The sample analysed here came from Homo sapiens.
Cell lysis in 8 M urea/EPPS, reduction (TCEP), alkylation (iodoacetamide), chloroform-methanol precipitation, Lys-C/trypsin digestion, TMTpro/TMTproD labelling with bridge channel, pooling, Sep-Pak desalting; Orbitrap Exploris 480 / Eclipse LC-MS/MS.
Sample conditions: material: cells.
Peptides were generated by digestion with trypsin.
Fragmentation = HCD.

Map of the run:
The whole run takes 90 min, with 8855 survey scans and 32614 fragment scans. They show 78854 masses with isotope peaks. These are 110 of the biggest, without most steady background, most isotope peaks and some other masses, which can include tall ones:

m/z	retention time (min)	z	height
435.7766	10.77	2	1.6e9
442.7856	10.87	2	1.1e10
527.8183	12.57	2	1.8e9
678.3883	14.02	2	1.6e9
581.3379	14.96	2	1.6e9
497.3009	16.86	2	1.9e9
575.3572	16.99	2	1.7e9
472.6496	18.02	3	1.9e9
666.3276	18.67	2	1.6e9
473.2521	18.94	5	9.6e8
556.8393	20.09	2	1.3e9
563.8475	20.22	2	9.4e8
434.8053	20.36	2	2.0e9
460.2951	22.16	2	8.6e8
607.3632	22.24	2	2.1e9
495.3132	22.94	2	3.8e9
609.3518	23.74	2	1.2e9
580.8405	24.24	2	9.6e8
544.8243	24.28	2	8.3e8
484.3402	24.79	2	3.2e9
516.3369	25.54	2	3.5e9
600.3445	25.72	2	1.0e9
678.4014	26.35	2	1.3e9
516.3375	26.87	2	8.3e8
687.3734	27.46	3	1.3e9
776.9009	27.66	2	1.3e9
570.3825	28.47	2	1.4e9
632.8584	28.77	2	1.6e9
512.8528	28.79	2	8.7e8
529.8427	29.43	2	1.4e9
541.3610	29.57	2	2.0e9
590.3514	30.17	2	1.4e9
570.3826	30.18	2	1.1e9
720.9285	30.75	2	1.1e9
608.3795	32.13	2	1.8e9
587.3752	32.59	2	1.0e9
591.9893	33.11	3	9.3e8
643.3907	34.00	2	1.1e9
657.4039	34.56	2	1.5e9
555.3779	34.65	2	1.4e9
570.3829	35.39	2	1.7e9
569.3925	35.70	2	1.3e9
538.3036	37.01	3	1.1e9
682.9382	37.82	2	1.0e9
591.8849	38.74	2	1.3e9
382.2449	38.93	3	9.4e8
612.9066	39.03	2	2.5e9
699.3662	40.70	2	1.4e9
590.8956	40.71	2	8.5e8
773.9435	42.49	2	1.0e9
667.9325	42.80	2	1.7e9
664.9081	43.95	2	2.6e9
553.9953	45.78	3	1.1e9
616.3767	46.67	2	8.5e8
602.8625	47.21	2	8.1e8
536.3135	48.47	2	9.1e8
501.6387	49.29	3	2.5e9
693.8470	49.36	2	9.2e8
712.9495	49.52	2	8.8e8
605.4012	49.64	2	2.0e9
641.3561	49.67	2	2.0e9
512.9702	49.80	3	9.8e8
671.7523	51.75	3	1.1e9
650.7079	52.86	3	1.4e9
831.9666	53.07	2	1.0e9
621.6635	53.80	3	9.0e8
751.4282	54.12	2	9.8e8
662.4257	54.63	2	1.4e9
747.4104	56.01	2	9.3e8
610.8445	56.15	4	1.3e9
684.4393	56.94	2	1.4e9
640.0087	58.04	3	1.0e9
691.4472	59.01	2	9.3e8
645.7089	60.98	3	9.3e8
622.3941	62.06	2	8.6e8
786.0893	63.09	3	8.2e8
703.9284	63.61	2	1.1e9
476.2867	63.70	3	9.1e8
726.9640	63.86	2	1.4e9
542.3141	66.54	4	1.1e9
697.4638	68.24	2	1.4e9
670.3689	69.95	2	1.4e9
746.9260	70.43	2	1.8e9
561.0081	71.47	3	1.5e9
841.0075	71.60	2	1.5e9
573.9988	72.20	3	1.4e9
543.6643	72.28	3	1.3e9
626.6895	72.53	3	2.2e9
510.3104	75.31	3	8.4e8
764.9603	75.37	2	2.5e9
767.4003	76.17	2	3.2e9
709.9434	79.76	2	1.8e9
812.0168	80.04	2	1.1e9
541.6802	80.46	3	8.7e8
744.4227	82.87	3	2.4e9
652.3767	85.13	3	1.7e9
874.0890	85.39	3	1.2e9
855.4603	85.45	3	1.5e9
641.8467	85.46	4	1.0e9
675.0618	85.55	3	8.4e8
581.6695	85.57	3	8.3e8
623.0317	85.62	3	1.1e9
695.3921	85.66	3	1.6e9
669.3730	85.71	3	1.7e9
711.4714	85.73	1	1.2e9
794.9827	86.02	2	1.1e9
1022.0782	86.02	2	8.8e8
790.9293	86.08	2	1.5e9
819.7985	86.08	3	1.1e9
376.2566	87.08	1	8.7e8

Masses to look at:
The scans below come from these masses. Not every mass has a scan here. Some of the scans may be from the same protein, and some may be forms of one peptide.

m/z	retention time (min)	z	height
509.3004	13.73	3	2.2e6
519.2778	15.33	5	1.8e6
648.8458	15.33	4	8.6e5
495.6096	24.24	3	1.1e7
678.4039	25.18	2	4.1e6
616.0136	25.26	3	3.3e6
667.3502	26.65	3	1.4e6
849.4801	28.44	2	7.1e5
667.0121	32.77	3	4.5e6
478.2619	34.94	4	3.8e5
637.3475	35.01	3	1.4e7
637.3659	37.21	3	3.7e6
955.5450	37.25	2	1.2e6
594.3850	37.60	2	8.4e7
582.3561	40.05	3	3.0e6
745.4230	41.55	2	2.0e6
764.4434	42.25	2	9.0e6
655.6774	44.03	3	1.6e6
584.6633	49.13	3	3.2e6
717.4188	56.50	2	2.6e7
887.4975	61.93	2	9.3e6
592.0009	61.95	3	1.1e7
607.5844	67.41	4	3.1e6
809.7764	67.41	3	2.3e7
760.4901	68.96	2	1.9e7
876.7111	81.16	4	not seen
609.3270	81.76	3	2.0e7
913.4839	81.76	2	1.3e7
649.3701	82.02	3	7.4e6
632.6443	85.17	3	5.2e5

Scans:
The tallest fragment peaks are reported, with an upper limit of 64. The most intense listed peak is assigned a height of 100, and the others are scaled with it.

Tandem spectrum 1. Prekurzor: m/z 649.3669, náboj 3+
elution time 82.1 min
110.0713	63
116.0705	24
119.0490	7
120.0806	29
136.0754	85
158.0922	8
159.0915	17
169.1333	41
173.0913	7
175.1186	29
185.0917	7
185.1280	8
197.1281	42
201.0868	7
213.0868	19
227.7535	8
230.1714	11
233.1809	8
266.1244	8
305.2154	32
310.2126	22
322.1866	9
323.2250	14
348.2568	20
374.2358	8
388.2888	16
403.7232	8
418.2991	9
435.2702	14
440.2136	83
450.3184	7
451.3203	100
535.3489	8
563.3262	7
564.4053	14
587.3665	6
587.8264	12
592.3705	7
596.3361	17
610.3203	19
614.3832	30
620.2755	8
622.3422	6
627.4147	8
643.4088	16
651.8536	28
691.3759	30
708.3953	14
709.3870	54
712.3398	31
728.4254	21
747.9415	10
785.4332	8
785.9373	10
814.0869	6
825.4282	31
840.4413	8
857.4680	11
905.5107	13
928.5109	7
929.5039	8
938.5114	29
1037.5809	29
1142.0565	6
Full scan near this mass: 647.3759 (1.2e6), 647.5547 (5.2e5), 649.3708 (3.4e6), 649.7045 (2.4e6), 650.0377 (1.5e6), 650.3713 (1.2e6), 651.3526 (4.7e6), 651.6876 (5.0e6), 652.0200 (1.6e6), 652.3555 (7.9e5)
Peak assignments: none
Top candidate: unassigned

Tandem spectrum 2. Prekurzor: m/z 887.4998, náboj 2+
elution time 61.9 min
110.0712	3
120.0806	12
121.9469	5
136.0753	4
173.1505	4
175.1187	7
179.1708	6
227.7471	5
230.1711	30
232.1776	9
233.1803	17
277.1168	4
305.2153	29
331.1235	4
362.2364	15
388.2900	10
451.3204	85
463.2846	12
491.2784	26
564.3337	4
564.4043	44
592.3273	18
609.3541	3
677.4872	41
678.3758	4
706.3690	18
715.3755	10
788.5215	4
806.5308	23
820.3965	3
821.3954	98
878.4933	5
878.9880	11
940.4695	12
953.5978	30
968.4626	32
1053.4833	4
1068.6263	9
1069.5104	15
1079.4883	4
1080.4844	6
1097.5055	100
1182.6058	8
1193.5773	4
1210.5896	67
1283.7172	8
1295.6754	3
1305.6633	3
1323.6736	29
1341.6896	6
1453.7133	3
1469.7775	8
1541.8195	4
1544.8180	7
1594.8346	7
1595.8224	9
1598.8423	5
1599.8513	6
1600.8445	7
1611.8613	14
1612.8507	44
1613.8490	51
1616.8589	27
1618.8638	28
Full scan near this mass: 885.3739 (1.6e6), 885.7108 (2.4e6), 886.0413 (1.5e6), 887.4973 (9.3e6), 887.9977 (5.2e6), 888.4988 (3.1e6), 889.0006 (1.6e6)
Peak assignments:
451.32	y1
564.40	y2
677.49	y3
806.53	y4
953.60	y5
1068.63	y6
1283.72	y8
362.24	b1
491.28	b2
592.33	b3
706.37	b4
821.40	b5
968.46	b6
1097.51	b7
1210.59	b8
1323.67	b9
788.52	y4-H2O
1079.49	b7-H2O
1080.48	b7-NH3
1305.66	b9-H2O
463.28	a2
564.33	a3
678.38	a4
940.47	a6
1069.51	a7
1295.68	a9
878.49	parent-H2O(2+)
878.99	parent-NH3(2+)
277.12	internal FE
331.12	internal TND
120.08	imm. F
305.22	tag ion
Top candidate: (+304.21)-GETNDFELLK(+304.21) [very high]
From: RNA polymerase I-specific transcription initiation factor RRN3 (RRN3, Q9NYV6) (or a close relative)

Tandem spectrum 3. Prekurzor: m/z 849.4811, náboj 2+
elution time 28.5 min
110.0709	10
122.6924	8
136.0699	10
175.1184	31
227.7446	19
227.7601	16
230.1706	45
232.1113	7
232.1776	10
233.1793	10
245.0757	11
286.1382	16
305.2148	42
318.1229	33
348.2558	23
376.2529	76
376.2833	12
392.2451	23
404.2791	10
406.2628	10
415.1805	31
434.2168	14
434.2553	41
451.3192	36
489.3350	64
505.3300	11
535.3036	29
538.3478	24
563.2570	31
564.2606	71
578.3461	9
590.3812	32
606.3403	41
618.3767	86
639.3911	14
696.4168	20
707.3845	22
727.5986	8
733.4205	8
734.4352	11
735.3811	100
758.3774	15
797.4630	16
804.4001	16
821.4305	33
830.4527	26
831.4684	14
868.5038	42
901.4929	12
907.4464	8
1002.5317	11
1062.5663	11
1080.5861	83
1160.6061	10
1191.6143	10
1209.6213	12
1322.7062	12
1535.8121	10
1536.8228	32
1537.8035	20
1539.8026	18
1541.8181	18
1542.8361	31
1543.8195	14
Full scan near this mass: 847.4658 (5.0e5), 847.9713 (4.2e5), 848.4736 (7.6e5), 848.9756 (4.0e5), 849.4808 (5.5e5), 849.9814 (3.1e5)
Peak assignments:
451.32	y1
538.35	y2
639.39	y3
696.42	y4
797.46	y5
868.50	y6
1080.59	y8
1209.62	y9
1322.71	y10
376.25	b1
489.34	b2
618.38	b3
830.45	b5
901.49	b6
1002.53	b7
1160.61	b9
1062.57	y8-H2O
1191.61	y9-H2O
348.26	a1
590.38	a3
305.21	tag ion
Top candidate: (+304.21)-ALEPDATGTSK(+304.21) [very high]
From: Protein SON (SON, P18583)

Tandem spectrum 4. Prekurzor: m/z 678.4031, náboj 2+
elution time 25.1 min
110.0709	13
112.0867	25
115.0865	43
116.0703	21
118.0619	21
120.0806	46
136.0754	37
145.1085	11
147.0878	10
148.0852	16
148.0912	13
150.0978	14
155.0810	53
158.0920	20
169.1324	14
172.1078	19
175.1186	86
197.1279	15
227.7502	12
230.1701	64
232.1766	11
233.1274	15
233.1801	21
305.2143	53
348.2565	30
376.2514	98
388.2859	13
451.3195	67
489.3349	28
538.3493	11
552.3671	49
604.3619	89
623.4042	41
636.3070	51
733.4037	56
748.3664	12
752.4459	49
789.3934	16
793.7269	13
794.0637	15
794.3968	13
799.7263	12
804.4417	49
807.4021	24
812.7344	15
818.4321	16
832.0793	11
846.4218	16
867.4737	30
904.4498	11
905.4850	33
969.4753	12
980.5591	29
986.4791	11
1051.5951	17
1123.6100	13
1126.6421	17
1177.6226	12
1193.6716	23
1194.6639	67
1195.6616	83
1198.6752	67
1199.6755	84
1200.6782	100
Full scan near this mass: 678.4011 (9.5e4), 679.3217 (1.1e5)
Peak assignments:
451.32	y1
552.37	y2
623.40	y3
752.45	y4
867.47	y5
980.56	y6
376.25	b1
489.33	b2
604.36	b3
733.40	b4
804.44	b5
905.49	b6
348.26	a1
305.21	tag ion
Top candidate: (+304.21)-ALDEATK(+304.21) [very high]
From: Medium-chain specific acyl-CoA dehydrogenase, mitochondrial (ACADM, P11310)

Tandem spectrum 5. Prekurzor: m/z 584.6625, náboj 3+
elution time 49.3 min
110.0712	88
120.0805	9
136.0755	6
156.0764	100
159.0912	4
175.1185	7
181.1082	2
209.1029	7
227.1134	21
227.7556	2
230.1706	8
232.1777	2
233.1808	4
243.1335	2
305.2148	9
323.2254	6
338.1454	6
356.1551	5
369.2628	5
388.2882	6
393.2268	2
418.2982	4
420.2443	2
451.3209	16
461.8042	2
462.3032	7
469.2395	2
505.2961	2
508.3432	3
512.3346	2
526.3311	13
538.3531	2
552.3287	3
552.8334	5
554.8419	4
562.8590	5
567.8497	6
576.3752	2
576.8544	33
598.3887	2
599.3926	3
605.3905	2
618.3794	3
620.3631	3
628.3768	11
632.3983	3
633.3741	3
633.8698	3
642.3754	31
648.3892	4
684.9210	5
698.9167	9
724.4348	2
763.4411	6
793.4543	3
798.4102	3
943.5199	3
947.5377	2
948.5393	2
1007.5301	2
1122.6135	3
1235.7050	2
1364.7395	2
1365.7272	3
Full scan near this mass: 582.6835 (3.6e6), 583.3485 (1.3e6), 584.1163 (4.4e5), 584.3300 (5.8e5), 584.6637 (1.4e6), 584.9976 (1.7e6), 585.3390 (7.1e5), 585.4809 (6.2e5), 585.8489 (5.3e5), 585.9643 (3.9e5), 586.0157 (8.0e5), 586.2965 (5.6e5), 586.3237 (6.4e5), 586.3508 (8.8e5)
Peak assignments:
156.08	y1
227.11	y2
356.16	y3
469.24	y4
369.26	b1(2+)
462.30	b2(2+)
526.33	b3(2+)
576.85	b4(2+)
642.38	b5(2+)
698.92	b6(2+)
763.44	b7(2+)
209.10	y2-H2O
338.15	y3-H2O
567.85	b4-H2O(2+)
633.37	b5-H2O(2+)
633.87	b5-NH3(2+)
243.13	internal IE
110.07	imm. H
159.09	imm. W
305.21	tag ion
Top candidate: (+304.21)-K(+304.21)WQTMIEAH [very high]
From: Small ribosomal subunit protein eS1 (RPS3A, P61247)

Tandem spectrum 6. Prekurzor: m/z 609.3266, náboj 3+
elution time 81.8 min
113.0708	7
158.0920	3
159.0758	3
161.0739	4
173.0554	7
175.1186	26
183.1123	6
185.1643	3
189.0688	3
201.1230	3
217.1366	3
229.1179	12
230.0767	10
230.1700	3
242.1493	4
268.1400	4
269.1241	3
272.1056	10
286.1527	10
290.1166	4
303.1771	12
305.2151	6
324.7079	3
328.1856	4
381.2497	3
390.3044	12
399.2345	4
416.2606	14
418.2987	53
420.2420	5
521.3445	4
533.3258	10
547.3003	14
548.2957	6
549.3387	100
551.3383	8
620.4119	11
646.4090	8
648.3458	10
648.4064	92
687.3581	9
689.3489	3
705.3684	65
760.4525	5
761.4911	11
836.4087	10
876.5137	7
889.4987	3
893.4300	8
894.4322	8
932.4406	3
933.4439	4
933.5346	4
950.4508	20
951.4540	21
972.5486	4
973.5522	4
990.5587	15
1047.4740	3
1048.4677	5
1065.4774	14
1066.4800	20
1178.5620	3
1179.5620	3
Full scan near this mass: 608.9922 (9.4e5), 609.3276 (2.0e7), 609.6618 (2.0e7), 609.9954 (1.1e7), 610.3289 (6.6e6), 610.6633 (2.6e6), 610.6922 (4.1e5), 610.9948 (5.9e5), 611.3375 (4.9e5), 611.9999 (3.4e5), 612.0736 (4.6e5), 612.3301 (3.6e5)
Peak assignments:
175.12	y1
303.18	y2
416.26	y3
547.30	y4
648.35	y5
705.37	y6
836.41	y7
893.43	y8
950.45	y9
1065.48	y10
1178.56	y11
418.30	b1
549.34	b2
648.41	b3
761.49	b4
876.51	b5
933.53	b6
990.56	b7
158.09	y1-NH3
286.15	y2-NH3
399.23	y3-NH3
687.36	y6-H2O
932.44	y9-H2O
1047.47	y10-H2O
972.55	b7-H2O
390.30	a1
521.34	a2
620.41	a3
159.08	internal GT
161.07	internal GM-CO
173.06	internal DG
189.07	internal GM
201.12	internal LD-CO
229.12	internal LD
230.08	internal DGG
242.15	internal IQ
272.11	internal MGT-H2O
290.12	internal MGT
328.19	internal VLD
305.22	tag ion
894.43	y8 13C
951.45	y9 13C
973.55	b7-H2O 13C
1179.56	y11 13C
Top candidate: (+304.21)-IMVLDGGMGTMIQR [very high]
From: Methionine synthase (MTR, Q99707)

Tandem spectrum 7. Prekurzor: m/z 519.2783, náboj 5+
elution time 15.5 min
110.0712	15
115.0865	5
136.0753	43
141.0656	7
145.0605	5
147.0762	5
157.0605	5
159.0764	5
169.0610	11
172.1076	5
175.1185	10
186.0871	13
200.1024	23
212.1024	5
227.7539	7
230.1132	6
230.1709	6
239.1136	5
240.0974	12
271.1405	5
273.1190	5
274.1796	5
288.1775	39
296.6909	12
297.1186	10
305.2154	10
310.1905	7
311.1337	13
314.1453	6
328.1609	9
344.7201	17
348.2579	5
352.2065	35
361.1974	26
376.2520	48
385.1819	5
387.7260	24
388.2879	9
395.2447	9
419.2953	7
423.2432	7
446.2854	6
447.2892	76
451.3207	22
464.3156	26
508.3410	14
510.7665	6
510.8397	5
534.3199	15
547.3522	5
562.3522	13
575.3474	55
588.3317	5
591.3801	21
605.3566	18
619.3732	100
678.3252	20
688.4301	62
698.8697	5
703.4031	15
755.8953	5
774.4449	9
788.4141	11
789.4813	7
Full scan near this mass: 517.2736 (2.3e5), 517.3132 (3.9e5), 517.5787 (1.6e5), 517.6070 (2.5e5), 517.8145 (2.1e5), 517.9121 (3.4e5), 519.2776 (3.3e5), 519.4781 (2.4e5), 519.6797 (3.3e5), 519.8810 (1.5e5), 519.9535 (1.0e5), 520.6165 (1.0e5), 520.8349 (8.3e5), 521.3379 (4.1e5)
Peak assignments:
451.32	y1
508.34	y2
591.38	y3
688.43	y4
344.72	y4(2+)
789.48	y5
395.24	y5(2+)
376.25	b1
447.29	b2
575.35	b3
703.40	b4
774.44	b5
348.26	a1
419.30	a2
547.35	a3
212.10	internal AAS-H2O
230.11	internal AAS
271.14	internal QAA
273.12	internal SGQ
314.15	internal QGQ
328.16	internal AQQ
385.18	internal GQQA
305.22	tag ion
Top candidate: (+304.21)-AAQQAASSSGQGQQAQTPT(-18.01)GK(+304.21) [high]
From: Casein kinase I isoform alpha (CSNK1A1, P48729)

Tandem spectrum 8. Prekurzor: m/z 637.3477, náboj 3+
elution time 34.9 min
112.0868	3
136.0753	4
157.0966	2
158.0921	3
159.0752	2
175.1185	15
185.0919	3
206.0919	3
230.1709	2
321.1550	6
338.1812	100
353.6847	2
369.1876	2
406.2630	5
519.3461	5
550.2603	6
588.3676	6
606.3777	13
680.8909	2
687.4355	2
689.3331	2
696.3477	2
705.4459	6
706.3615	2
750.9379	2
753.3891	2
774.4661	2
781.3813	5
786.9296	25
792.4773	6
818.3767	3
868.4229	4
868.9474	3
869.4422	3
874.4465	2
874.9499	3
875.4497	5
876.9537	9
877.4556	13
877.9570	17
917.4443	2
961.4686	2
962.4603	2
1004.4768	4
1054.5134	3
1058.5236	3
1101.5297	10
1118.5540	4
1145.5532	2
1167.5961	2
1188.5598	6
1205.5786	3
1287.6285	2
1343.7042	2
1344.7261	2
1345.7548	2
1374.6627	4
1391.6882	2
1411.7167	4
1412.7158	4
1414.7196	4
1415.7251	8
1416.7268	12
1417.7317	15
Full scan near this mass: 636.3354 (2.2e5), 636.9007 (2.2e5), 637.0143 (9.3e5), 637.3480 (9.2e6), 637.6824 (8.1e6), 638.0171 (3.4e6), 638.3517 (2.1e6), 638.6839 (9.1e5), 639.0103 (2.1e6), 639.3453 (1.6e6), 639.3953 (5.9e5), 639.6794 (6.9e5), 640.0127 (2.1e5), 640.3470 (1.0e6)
Peak assignments:
175.12	y1
338.18	y2
550.26	y4
706.36	y5
353.68	y5(2+)
1118.55	y9
1205.58	y10
1391.69	y12
696.35	y12(2+)
406.26	b1
519.35	b2
606.38	b3
705.45	b4
792.48	b5
680.89	b10(2+)
786.93	b12(2+)
158.09	y1-NH3
321.16	y2-NH3
689.33	y5-NH3
818.38	y6-NH3
917.44	y7-NH3
1004.48	y8-NH3
1101.53	y9-NH3
1188.56	y10-NH3
1287.63	y11-NH3
1374.66	y12-NH3
588.37	b3-H2O
687.44	b4-H2O
774.47	b5-H2O
157.10	internal SP-CO
185.09	internal SP
369.19	internal RPD
112.09	imm. R-NH3
136.08	imm. Y
Top candidate: (+304.21)-TLSVSPSVERPDYR [very high]
From: Methionine synthase (MTR, Q99707)

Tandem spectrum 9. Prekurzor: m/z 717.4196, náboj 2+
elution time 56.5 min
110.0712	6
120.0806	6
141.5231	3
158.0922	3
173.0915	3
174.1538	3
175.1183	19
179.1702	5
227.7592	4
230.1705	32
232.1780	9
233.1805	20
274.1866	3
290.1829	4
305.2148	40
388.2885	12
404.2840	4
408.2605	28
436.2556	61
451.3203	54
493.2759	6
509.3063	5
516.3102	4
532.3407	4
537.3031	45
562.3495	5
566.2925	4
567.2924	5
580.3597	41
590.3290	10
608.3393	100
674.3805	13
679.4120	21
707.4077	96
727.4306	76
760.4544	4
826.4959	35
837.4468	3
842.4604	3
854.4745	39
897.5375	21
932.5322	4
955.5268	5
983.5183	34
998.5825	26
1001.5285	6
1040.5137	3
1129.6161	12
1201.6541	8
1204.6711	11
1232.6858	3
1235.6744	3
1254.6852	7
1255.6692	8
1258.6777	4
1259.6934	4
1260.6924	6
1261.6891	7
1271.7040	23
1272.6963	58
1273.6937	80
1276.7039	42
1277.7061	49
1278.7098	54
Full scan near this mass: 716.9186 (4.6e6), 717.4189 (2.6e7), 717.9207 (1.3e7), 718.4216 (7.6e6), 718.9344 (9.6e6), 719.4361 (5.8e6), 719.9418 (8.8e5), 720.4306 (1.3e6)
Peak assignments:
451.32	y1
580.36	y2
727.43	y3
826.50	y4
897.54	y5
998.58	y6
436.26	b1
537.30	b2
608.34	b3
707.41	b4
854.47	b5
983.52	b6
562.35	y2-H2O
590.33	b3-H2O
408.26	a1
509.31	a2
679.41	a4
955.53	a6
173.09	internal TA
120.08	imm. F
305.21	tag ion
Top candidate: (+304.21)-MTAVFEK(+304.21) [very high]
From: Protein phosphatase 1 regulatory subunit 21 (PPP1R21, Q6ZMI0)

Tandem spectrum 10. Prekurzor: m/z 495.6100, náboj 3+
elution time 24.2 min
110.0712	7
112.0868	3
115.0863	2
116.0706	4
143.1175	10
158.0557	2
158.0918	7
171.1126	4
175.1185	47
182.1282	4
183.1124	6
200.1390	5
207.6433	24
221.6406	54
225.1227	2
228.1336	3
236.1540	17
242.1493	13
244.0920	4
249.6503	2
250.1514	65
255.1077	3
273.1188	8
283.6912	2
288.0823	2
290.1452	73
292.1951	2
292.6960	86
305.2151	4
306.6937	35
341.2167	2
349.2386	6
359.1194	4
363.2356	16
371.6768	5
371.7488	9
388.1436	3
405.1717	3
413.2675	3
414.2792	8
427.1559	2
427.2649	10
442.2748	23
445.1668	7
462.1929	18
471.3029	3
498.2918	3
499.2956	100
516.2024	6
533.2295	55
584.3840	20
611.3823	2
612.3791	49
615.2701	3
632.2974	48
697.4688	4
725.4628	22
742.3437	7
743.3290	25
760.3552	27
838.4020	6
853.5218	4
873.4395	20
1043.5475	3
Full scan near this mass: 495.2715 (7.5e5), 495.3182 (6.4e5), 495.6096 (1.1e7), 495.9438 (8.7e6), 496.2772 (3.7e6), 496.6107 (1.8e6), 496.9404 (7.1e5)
Peak assignments:
175.12	y1
290.15	y2
405.17	y3
462.19	y4
533.23	y5
632.30	y6
760.36	y7
873.44	y8
1043.55	y10
442.27	b1
221.64	b1(2+)
499.30	b2
250.15	b2(2+)
612.38	b3
306.69	b3(2+)
725.46	b4
363.24	b4(2+)
853.52	b5
427.26	b5(2+)
158.09	y1-NH3
273.12	y2-NH3
388.14	y3-NH3
445.17	y4-NH3
516.20	y5-NH3
615.27	y6-NH3
742.34	y7-H2O
743.33	y7-NH3
371.68	y7-H2O(2+)
414.28	a1
471.30	a2
584.38	a3
697.47	a4
143.12	internal GI-CO
171.11	internal GI
200.14	internal QV-CO
228.13	internal QV
242.15	internal LQ
244.09	internal AGD
288.08	internal GDD
341.22	internal LQV
359.12	internal AGDD
110.07	imm. H
112.09	imm. R-NH3
305.22	tag ion
Top candidate: (+304.21)-HGILQVAGDDR [very high]
From: Rho GTPase-activating protein 8 (ARHGAP8, P85298)

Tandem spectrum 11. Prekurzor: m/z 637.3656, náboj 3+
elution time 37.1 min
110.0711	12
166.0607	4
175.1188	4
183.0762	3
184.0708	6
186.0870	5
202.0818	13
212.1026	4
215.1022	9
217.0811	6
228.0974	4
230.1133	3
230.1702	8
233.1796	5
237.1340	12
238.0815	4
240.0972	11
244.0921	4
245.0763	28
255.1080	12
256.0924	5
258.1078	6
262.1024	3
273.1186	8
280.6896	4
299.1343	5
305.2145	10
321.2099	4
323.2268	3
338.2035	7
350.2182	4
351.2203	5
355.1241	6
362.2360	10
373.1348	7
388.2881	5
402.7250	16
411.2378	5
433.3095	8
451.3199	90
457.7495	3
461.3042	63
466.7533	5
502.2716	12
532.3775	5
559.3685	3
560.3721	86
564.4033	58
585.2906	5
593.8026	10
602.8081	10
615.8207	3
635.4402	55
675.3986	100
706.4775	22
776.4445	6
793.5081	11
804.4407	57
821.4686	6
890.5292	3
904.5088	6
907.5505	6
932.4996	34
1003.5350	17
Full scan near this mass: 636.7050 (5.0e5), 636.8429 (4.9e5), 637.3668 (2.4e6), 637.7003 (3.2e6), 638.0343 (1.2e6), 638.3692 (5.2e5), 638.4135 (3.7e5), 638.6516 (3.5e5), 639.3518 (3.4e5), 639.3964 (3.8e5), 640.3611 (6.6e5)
Peak assignments:
451.32	y1
564.40	y2
635.44	y3
706.48	y4
793.51	y5
907.55	y6
362.24	b1
461.30	b2
560.37	b3
675.40	b4
804.44	b5
932.50	b6
1003.54	b7
890.53	y6-NH3
433.31	a2
532.38	a3
776.44	a5
904.51	a6
184.07	internal NS-H2O
186.09	internal AN
202.08	internal NS
212.10	internal SAA-H2O
215.10	internal VD
217.08	internal DE-CO
230.11	internal SAA
240.10	internal EQ-H2O
245.08	internal DE
255.11	internal ANS-H2O
258.11	internal EQ
273.12	internal ANS
355.12	internal DEQ-H2O
373.13	internal DEQ
305.21	tag ion
Top candidate: (+304.21)-GVVDEQANSAALK(+304.21) [very high]
From: Protein phosphatase 1 regulatory subunit 21 (PPP1R21, Q6ZMI0)

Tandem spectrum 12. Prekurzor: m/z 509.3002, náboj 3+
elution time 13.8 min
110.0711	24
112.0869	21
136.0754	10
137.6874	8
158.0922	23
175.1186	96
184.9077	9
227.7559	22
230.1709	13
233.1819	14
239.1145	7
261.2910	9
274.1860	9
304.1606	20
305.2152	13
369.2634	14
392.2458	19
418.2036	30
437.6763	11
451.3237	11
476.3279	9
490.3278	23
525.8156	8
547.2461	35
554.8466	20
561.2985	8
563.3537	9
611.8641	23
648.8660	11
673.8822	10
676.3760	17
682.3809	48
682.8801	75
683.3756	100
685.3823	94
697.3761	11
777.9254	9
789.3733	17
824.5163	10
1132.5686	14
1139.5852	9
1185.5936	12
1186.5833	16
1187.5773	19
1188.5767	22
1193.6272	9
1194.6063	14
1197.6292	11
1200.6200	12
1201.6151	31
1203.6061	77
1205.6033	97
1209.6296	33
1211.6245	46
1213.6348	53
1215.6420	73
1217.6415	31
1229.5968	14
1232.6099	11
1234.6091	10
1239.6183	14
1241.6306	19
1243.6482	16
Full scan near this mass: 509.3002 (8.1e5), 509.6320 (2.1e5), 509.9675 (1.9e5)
Peak assignments:
175.12	y1
304.16	y2
418.20	y3
547.25	y4
789.37	y6
369.26	b1(2+)
490.33	b3(2+)
554.85	b4(2+)
611.86	b5(2+)
158.09	y1-NH3
112.09	imm. R-NH3
305.22	tag ion
Top candidate: (+304.21)-K(+304.21)IEENER [high]
From: Protein phosphatase 1 regulatory subunit 21 (PPP1R21, Q6ZMI0)

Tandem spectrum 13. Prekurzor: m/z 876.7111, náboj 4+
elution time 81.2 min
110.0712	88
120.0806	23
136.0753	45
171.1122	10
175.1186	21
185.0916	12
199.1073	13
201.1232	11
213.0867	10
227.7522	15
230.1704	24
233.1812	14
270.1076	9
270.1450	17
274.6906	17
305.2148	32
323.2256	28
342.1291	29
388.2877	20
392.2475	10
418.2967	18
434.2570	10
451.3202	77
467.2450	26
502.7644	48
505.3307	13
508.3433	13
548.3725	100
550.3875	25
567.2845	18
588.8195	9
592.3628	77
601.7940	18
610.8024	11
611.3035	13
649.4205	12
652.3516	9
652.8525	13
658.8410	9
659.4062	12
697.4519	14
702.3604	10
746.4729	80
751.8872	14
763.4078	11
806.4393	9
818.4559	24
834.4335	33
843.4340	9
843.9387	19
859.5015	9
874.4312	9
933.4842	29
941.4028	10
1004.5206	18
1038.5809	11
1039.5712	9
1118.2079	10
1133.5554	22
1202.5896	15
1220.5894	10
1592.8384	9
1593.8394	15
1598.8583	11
Peak assignments:
451.32	y1
548.37	y2
274.69	y2(2+)
649.42	y3
746.47	y4
843.43	y13(2+)
392.25	b1
505.33	b2
592.36	b3
818.46	b5
933.48	b6
1004.52	b7
1133.56	b8
1220.59	b9
834.43	y13-H2O(2+)
1202.59	b9-H2O
342.13	internal PED
305.21	tag ion
Top candidate: (+304.21)-SLSPEDAESLSVLSVPSPDTANQEPTPK(+304.21) [high]
From: Microtubule-associated protein 1A (MAP1A, P78559)

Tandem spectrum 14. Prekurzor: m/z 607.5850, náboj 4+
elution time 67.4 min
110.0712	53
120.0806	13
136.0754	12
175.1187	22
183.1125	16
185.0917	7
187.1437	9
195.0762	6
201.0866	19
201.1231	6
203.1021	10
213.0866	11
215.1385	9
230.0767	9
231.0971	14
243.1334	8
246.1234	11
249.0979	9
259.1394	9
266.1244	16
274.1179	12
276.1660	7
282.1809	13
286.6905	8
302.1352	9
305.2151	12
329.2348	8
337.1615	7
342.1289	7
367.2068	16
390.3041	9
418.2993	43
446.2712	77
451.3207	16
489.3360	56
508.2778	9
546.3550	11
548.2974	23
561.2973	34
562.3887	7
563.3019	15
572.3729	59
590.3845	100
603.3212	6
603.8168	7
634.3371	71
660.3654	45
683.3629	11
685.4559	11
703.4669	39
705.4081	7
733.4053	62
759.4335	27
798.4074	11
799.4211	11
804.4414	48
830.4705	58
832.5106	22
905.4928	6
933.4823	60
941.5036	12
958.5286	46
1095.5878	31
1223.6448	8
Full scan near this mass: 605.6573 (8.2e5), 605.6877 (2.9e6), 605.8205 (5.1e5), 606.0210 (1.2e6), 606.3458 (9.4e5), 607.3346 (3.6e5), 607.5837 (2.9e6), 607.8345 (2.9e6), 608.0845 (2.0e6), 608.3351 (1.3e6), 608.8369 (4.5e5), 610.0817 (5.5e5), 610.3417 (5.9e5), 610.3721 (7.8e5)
Peak assignments:
175.12	y1
276.17	y2
446.27	y4
561.30	y5
660.37	y6
759.43	y7
830.47	y8
958.53	y9
1095.59	y10
548.30	y10(2+)
1223.64	y11
683.36	y13(2+)
798.41	y15(2+)
418.30	b1
489.34	b2
590.38	b3
703.47	b4
832.51	b5
799.42	b12(2+)
259.14	y2-NH3
941.50	y9-NH3
603.82	y11-NH3(2+)
572.37	b3-H2O
685.46	b4-H2O
390.30	a1
562.39	a3
603.32	parent-NH3(4+)
187.14	internal TL-CO
201.09	internal EA
203.10	internal ET-CO
213.09	internal ET-H2O
215.14	internal TL
231.10	internal ET
243.13	internal LE
266.12	internal QH
302.14	internal TEA
337.16	internal AQH
110.07	imm. H
305.22	tag ion
Top candidate: (+304.21)-LATLETEAAQHQAVVDGLTR [very high]
From: Protein phosphatase 1 regulatory subunit 21 (PPP1R21, Q6ZMI0)

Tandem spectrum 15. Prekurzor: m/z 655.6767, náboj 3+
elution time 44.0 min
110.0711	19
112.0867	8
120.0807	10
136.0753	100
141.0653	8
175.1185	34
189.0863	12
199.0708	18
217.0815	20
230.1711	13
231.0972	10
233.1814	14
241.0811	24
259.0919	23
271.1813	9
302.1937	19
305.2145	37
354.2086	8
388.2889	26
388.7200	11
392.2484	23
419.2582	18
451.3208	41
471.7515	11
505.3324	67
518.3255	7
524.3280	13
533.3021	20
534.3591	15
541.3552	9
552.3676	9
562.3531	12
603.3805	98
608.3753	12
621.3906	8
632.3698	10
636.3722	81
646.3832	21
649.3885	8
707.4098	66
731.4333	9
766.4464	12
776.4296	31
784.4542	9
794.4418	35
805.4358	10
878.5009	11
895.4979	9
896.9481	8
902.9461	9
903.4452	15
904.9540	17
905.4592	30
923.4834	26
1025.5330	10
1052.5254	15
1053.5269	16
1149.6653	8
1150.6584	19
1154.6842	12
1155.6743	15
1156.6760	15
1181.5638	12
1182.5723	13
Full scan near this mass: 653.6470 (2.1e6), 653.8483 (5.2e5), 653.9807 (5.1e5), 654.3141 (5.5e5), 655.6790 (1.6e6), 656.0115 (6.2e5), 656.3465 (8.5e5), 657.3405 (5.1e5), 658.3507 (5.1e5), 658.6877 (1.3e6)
Peak assignments:
451.32	y1
534.36	y2
621.39	y3
784.45	y4
392.25	b1
505.33	b2
636.37	b3
707.41	b4
794.44	b5
923.48	b6
1052.53	b7
1181.56	b8
603.38	y3-H2O
302.19	y3-H2O(2+)
766.45	y4-H2O
776.43	b5-H2O
608.38	a3
189.09	internal SE-CO
199.07	internal SE-H2O
217.08	internal SE
231.10	internal EE-CO
241.08	internal EE-H2O
259.09	internal EE
136.08	imm. Y
305.21	tag ion
1053.53	b7 13C
1182.57	b8 13C
Top candidate: (+304.21)-SLMASEEEYST(-18.01)K(+304.21) [low] / (+304.21)-SLMASEEEYS(-18.01)TK(+304.21) [very low]
Too few site-determining ions to place the modification firmly.
From: Isoform 2 of Tropomyosin beta chain (TPM2, P07951-2) (or a close relative)

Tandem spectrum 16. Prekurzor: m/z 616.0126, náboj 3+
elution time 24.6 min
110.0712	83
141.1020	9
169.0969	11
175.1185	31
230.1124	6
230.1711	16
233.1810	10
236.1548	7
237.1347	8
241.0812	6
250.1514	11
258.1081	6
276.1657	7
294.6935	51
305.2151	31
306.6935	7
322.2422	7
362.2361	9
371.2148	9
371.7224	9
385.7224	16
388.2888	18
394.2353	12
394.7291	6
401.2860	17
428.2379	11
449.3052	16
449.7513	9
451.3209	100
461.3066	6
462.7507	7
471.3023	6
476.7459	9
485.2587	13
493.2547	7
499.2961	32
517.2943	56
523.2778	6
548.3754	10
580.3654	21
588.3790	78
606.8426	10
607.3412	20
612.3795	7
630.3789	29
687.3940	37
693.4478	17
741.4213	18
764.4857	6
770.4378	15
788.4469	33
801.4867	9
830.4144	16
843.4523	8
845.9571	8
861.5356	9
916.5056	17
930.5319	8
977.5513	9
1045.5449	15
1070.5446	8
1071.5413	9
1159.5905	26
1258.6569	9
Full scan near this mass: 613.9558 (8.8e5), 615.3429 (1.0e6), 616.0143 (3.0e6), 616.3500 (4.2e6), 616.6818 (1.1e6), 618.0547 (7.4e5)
Peak assignments:
451.32	y1
588.38	y2
294.69	y2(2+)
801.49	y4
930.53	y5
517.29	b2
630.38	b3
687.39	b4
788.45	b5
916.51	b6
1045.54	b7
1159.59	b8
1258.66	b9
770.44	b5-H2O
230.11	internal TQ
237.13	internal VH
258.11	internal QE
110.07	imm. H
305.22	tag ion
Top candidate: (+304.21)-PDLGTQENVHK(+304.21) [very high]
From: Phosphatidylinositol transfer protein alpha isoform (PITPNA, Q00169)

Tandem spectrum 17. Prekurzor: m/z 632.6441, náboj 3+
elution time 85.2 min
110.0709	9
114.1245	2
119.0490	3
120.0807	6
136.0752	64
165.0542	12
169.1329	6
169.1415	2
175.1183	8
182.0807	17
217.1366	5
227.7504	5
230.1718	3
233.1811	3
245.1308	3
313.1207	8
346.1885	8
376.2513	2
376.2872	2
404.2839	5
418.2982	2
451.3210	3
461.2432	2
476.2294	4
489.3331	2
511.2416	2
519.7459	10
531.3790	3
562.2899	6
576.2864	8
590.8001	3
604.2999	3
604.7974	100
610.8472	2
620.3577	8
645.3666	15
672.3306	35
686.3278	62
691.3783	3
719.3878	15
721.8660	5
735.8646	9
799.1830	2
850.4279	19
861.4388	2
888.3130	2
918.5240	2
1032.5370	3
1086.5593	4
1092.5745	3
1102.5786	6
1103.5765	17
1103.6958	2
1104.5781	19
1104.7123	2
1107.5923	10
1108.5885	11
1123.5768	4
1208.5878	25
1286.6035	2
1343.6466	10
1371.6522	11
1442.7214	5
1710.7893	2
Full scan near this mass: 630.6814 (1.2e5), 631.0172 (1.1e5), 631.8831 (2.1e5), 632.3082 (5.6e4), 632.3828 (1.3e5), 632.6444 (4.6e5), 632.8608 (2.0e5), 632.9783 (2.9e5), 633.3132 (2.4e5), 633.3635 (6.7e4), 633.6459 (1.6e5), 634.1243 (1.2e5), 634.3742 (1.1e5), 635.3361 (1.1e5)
Peak assignments:
182.08	y1
313.12	y2
346.19	b3(2+)
476.23	b5(2+)
519.75	b6(2+)
576.29	b7(2+)
1208.59	b8
604.80	b8(2+)
1371.65	b9
686.33	b9(2+)
735.86	b10(2+)
217.14	internal LM-CO
245.13	internal LM
136.08	imm. Y
Top candidate: (+304.21)-RDDMESLGYVLMY [very high]
From: Casein kinase I isoform alpha (CSNK1A1, P48729)

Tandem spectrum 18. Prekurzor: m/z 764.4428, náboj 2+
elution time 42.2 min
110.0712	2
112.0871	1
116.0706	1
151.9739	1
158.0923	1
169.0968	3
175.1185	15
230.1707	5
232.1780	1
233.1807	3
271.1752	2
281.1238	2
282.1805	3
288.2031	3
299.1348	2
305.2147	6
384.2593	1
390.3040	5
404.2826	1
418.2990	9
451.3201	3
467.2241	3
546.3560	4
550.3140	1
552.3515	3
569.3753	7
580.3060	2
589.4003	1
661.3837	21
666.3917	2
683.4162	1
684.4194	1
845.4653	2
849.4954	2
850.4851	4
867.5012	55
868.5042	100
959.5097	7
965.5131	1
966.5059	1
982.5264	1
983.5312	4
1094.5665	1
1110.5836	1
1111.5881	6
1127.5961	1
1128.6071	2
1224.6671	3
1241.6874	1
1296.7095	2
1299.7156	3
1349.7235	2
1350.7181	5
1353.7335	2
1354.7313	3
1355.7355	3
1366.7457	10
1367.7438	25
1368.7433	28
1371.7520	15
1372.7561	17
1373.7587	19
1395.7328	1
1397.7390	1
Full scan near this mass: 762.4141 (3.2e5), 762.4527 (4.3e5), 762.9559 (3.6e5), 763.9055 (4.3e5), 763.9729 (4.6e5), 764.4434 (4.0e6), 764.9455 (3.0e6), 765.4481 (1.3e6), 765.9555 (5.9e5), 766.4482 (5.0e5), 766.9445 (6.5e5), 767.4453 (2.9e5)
Peak assignments:
175.12	y1
288.20	y2
569.38	y5
683.42	y6
867.50	y8
982.53	y9
1110.58	y10
418.30	b1
546.36	b2
661.38	b3
845.47	b5
959.51	b6
1127.60	b8
158.09	y1-NH3
271.18	y2-NH3
384.26	y3-NH3
552.35	y5-NH3
666.39	y6-NH3
849.50	y8-H2O
850.49	y8-NH3
965.51	y9-NH3
390.30	a1
281.12	internal PSN-H2O
282.18	internal PAI
299.13	internal PSN
467.22	internal PSNPA
580.31	internal PSNPAI
112.09	imm. R-NH3
305.21	tag ion
1128.61	b8 13C
Top candidate: (+304.21)-LQDPSNPAIIR [very high]
From: RNA polymerase I-specific transcription initiation factor RRN3 (RRN3, Q9NYV6) (or a close relative)

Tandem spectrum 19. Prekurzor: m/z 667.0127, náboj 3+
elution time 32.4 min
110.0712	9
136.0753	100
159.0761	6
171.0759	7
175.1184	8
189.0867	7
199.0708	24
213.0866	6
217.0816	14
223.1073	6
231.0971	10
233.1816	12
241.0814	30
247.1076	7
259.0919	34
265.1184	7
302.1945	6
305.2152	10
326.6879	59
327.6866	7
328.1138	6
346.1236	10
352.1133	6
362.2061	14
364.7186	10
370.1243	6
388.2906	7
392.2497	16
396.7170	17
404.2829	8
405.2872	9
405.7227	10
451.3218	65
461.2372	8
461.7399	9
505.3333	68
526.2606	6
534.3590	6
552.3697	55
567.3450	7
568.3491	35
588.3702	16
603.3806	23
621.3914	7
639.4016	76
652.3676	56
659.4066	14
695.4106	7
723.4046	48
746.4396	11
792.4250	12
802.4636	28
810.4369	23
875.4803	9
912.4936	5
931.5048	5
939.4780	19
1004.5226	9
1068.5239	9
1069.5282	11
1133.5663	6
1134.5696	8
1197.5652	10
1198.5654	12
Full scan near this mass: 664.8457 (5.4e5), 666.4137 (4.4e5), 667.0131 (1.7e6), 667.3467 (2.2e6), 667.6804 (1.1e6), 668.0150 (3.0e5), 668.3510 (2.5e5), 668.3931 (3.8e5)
Peak assignments:
451.32	y1
552.37	y2
639.40	y3
802.46	y4
931.50	y5
392.25	b1
505.33	b2
652.37	b3
723.40	b4
810.44	b5
939.48	b6
1068.52	b7
1197.57	b8
534.36	y2-H2O
621.39	y3-H2O
588.37	b3-CH4SO
659.41	b4-CH4SO
746.44	b5-CH4SO
792.43	b5-H2O
875.48	b6-CH4SO
1004.52	b7-CH4SO
1133.57	b8-CH4SO
695.41	a4
159.08	internal AS
171.08	internal ST-H2O
189.09	internal ST
199.07	internal SE-H2O
217.08	internal SE
231.10	internal EE-CO
241.08	internal EE-H2O
259.09	internal EE
328.11	internal SEE-H2O
346.12	internal SEE
136.08	imm. Y
305.22	tag ion
1069.53	b7 13C
1198.57	b8 13C
Top candidate: (+304.21)-SLM(+15.99)ASEEEYSTK(+304.21) [very high]
From: Isoform 2 of Tropomyosin beta chain (TPM2, P07951-2) (or a close relative)

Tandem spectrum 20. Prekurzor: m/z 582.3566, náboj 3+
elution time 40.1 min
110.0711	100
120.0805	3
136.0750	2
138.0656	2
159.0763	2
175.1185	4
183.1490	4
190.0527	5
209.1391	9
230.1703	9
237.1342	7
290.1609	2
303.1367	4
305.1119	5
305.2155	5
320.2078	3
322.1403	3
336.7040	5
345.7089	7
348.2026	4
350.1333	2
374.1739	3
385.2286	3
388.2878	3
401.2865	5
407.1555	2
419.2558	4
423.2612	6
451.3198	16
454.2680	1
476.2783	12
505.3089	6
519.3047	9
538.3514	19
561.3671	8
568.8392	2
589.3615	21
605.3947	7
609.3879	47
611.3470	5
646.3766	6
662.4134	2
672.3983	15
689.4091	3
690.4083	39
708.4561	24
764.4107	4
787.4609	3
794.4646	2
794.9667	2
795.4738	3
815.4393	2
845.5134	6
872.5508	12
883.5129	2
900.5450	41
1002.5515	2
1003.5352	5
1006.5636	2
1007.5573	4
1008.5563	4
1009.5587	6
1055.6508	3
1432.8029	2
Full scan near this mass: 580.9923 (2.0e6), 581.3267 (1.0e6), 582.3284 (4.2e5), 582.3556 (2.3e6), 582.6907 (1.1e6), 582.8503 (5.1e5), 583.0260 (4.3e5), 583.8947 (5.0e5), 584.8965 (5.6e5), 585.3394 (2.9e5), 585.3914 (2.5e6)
Peak assignments:
451.32	y1
538.35	y2
609.39	y3
708.46	y4
845.51	y5
423.26	y5(2+)
1055.65	y7
419.26	b1
476.28	b2
589.36	b3
690.41	b4
787.46	b5
900.55	b6
519.30	b7(2+)
568.84	b8(2+)
672.40	b4-H2O
883.51	b6-NH3
561.37	a3
662.41	a4
872.55	a6
159.08	internal AS
209.14	internal HV-CO
237.13	internal HV
348.20	internal PLH
110.07	imm. H
305.22	tag ion
Top candidate: (+304.21)-NGITPLHVASK(+304.21) [very high]
From: Ankyrin-2 (ANK2, Q01484)

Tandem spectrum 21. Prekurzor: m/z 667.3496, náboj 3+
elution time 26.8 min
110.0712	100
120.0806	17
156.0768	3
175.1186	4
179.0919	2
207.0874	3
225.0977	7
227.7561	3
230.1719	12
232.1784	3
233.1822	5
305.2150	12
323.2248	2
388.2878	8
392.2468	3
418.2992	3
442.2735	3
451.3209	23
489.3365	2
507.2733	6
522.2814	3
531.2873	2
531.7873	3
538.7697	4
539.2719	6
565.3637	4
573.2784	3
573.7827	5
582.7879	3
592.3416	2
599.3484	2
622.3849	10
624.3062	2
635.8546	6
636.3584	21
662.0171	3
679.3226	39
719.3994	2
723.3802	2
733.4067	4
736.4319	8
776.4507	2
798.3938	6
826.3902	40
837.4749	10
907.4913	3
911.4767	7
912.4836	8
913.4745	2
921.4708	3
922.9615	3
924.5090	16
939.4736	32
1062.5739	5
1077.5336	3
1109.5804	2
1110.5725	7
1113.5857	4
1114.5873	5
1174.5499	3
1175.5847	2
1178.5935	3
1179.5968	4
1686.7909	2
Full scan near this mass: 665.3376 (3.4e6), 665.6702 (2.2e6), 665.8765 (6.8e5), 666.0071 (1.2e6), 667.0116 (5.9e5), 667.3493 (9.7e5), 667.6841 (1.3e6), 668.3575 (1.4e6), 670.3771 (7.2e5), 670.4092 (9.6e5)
Peak assignments:
451.32	y1
565.36	y2
622.38	y3
736.43	y4
837.47	y5
924.51	y6
531.29	y7(2+)
392.25	b1
507.27	b2
679.32	b4
826.39	b5
939.47	b6
538.77	b7(2+)
719.40	y4-NH3
522.28	y7-H2O(2+)
921.47	b6-H2O
573.28	b8-H2O(2+)
798.39	a5
911.48	a6
207.09	internal HS-H2O
225.10	internal HS
110.07	imm. H
120.08	imm. F
305.22	tag ion
531.79	y7(2+) 13C
Top candidate: (+304.21)-SDGDFLHSTNGNK(+304.21) [very high]
From: Ceramide transfer protein (CERT1, Q9Y5P4)

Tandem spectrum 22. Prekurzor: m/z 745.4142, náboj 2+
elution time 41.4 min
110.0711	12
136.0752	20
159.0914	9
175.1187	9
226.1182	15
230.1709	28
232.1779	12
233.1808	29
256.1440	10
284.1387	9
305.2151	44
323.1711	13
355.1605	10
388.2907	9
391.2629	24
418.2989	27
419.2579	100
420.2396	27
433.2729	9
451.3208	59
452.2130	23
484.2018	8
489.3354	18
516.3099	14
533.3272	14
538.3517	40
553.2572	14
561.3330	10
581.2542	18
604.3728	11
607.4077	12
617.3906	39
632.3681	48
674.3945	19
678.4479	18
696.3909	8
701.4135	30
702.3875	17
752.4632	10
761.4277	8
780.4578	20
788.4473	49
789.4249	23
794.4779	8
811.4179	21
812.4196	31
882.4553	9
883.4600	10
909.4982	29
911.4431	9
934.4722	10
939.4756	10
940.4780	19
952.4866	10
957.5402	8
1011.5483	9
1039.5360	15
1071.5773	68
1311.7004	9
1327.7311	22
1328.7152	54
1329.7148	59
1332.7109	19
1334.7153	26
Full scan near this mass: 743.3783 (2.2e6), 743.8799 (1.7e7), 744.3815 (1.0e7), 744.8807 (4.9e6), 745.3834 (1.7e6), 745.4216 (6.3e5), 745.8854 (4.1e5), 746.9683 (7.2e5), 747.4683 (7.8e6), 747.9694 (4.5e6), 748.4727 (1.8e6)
Peak assignments:
451.32	y1
538.35	y2
701.41	y3
788.45	y4
1071.58	y6
419.26	b1
516.31	b2
702.39	b3
789.42	b4
952.49	b5
934.47	b5-H2O
391.26	a1
674.39	a3
761.43	a4
136.08	imm. Y
159.09	imm. W
305.22	tag ion
Top candidate: (+304.21)-NPWSYSK(+304.21) [high]
From: Glutamyl-tRNA(Gln) amidotransferase subunit A, mitochondrial (QRSL1, Q9H0R6)
Another precursor seems to contribute: (+304.21)-DLYDAGVK(+304.21) (2+), giving b2 533.33, y3 607.41, y4 678.45, b3 696.39, b4 811.42, b5 882.46, b6 939.48

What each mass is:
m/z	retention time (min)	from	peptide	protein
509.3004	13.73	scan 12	(+304.21)-K(+304.21)IEENER	PPP1R21
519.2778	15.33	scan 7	(+304.21)-AAQQAASSSGQGQQAQTPT(-18.01)GK(+304.21)	CSNK1A1
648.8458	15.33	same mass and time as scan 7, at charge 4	(+304.21)-AAQQAASSSGQGQQAQTPT(-18.01)GK(+304.21)	CSNK1A1
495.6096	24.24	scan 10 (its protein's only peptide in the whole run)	(+304.21)-HGILQVAGDDR	ARHGAP8 (rests on one peptide)
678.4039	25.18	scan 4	(+304.21)-ALDEATK(+304.21)	ACADM
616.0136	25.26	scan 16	(+304.21)-PDLGTQENVHK(+304.21)	PITPNA
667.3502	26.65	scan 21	(+304.21)-SDGDFLHSTNGNK(+304.21)	CERT1
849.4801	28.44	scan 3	(+304.21)-ALEPDATGTSK(+304.21)	SON
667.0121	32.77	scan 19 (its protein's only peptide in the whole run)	(+304.21)-SLM(+15.99)ASEEEYSTK(+304.21)	TPM2 (or a close relative) (rests on one peptide)
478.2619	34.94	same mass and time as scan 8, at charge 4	(+304.21)-TLSVSPSVERPDYR	MTR
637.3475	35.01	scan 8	(+304.21)-TLSVSPSVERPDYR	MTR
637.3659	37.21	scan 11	(+304.21)-GVVDEQANSAALK(+304.21)	PPP1R21
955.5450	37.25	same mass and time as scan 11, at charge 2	(+304.21)-GVVDEQANSAALK(+304.21)	PPP1R21
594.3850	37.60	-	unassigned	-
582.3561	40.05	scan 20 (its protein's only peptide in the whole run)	(+304.21)-NGITPLHVASK(+304.21)	ANK2 (rests on one peptide)
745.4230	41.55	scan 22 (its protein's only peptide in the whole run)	(+304.21)-NPWSYSK(+304.21)	QRSL1 (rests on one peptide)
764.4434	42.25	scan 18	(+304.21)-LQDPSNPAIIR	RRN3 (or a close relative)
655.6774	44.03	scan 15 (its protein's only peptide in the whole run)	(+304.21)-SLMASEEEYST(-18.01)K(+304.21) (site uncertain)	TPM2 (or a close relative) (rests on one peptide)
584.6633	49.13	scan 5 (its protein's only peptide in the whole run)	(+304.21)-K(+304.21)WQTMIEAH	RPS3A (rests on one peptide)
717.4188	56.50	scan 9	(+304.21)-MTAVFEK(+304.21)	PPP1R21
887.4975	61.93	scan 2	(+304.21)-GETNDFELLK(+304.21)	RRN3 (or a close relative)
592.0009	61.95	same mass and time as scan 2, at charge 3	(+304.21)-GETNDFELLK(+304.21)	RRN3 (or a close relative)
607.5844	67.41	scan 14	(+304.21)-LATLETEAAQHQAVVDGLTR	PPP1R21
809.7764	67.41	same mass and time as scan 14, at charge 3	(+304.21)-LATLETEAAQHQAVVDGLTR	PPP1R21
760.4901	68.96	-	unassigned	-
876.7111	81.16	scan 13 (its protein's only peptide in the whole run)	(+304.21)-SLSPEDAESLSVLSVPSPDTANQEPTPK(+304.21)	MAP1A (rests on one peptide)
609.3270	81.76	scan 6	(+304.21)-IMVLDGGMGTMIQR	MTR
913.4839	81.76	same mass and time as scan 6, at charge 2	(+304.21)-IMVLDGGMGTMIQR	MTR
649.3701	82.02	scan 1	unassigned	-
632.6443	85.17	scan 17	(+304.21)-RDDMESLGYVLMY	CSNK1A1

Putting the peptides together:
- Scans 2 and 18: 2 peptides of RNA polymerase I-specific transcription initiation factor RRN3 (RRN3, Q9NYV6). These scans cover residues 66-75 and 390-400 of its 651 residues. Each could also come from a close relative.
- Scans 6 and 8: 2 peptides of Methionine synthase (MTR, Q99707). These scans cover residues 30-43 and 152-165 of its 1265 residues.
- Scans 7 and 17: 2 peptides of Casein kinase I isoform alpha (CSNK1A1, P48729). These scans cover residues 201-213 and 305-325 of its 337 residues.
- Scans 9, 11, 12 and 14: 4 peptides of Protein phosphatase 1 regulatory subunit 21 (PPP1R21, Q6ZMI0). These scans cover residues 30-42, 115-121, 144-163 and 391-397 of its 780 residues.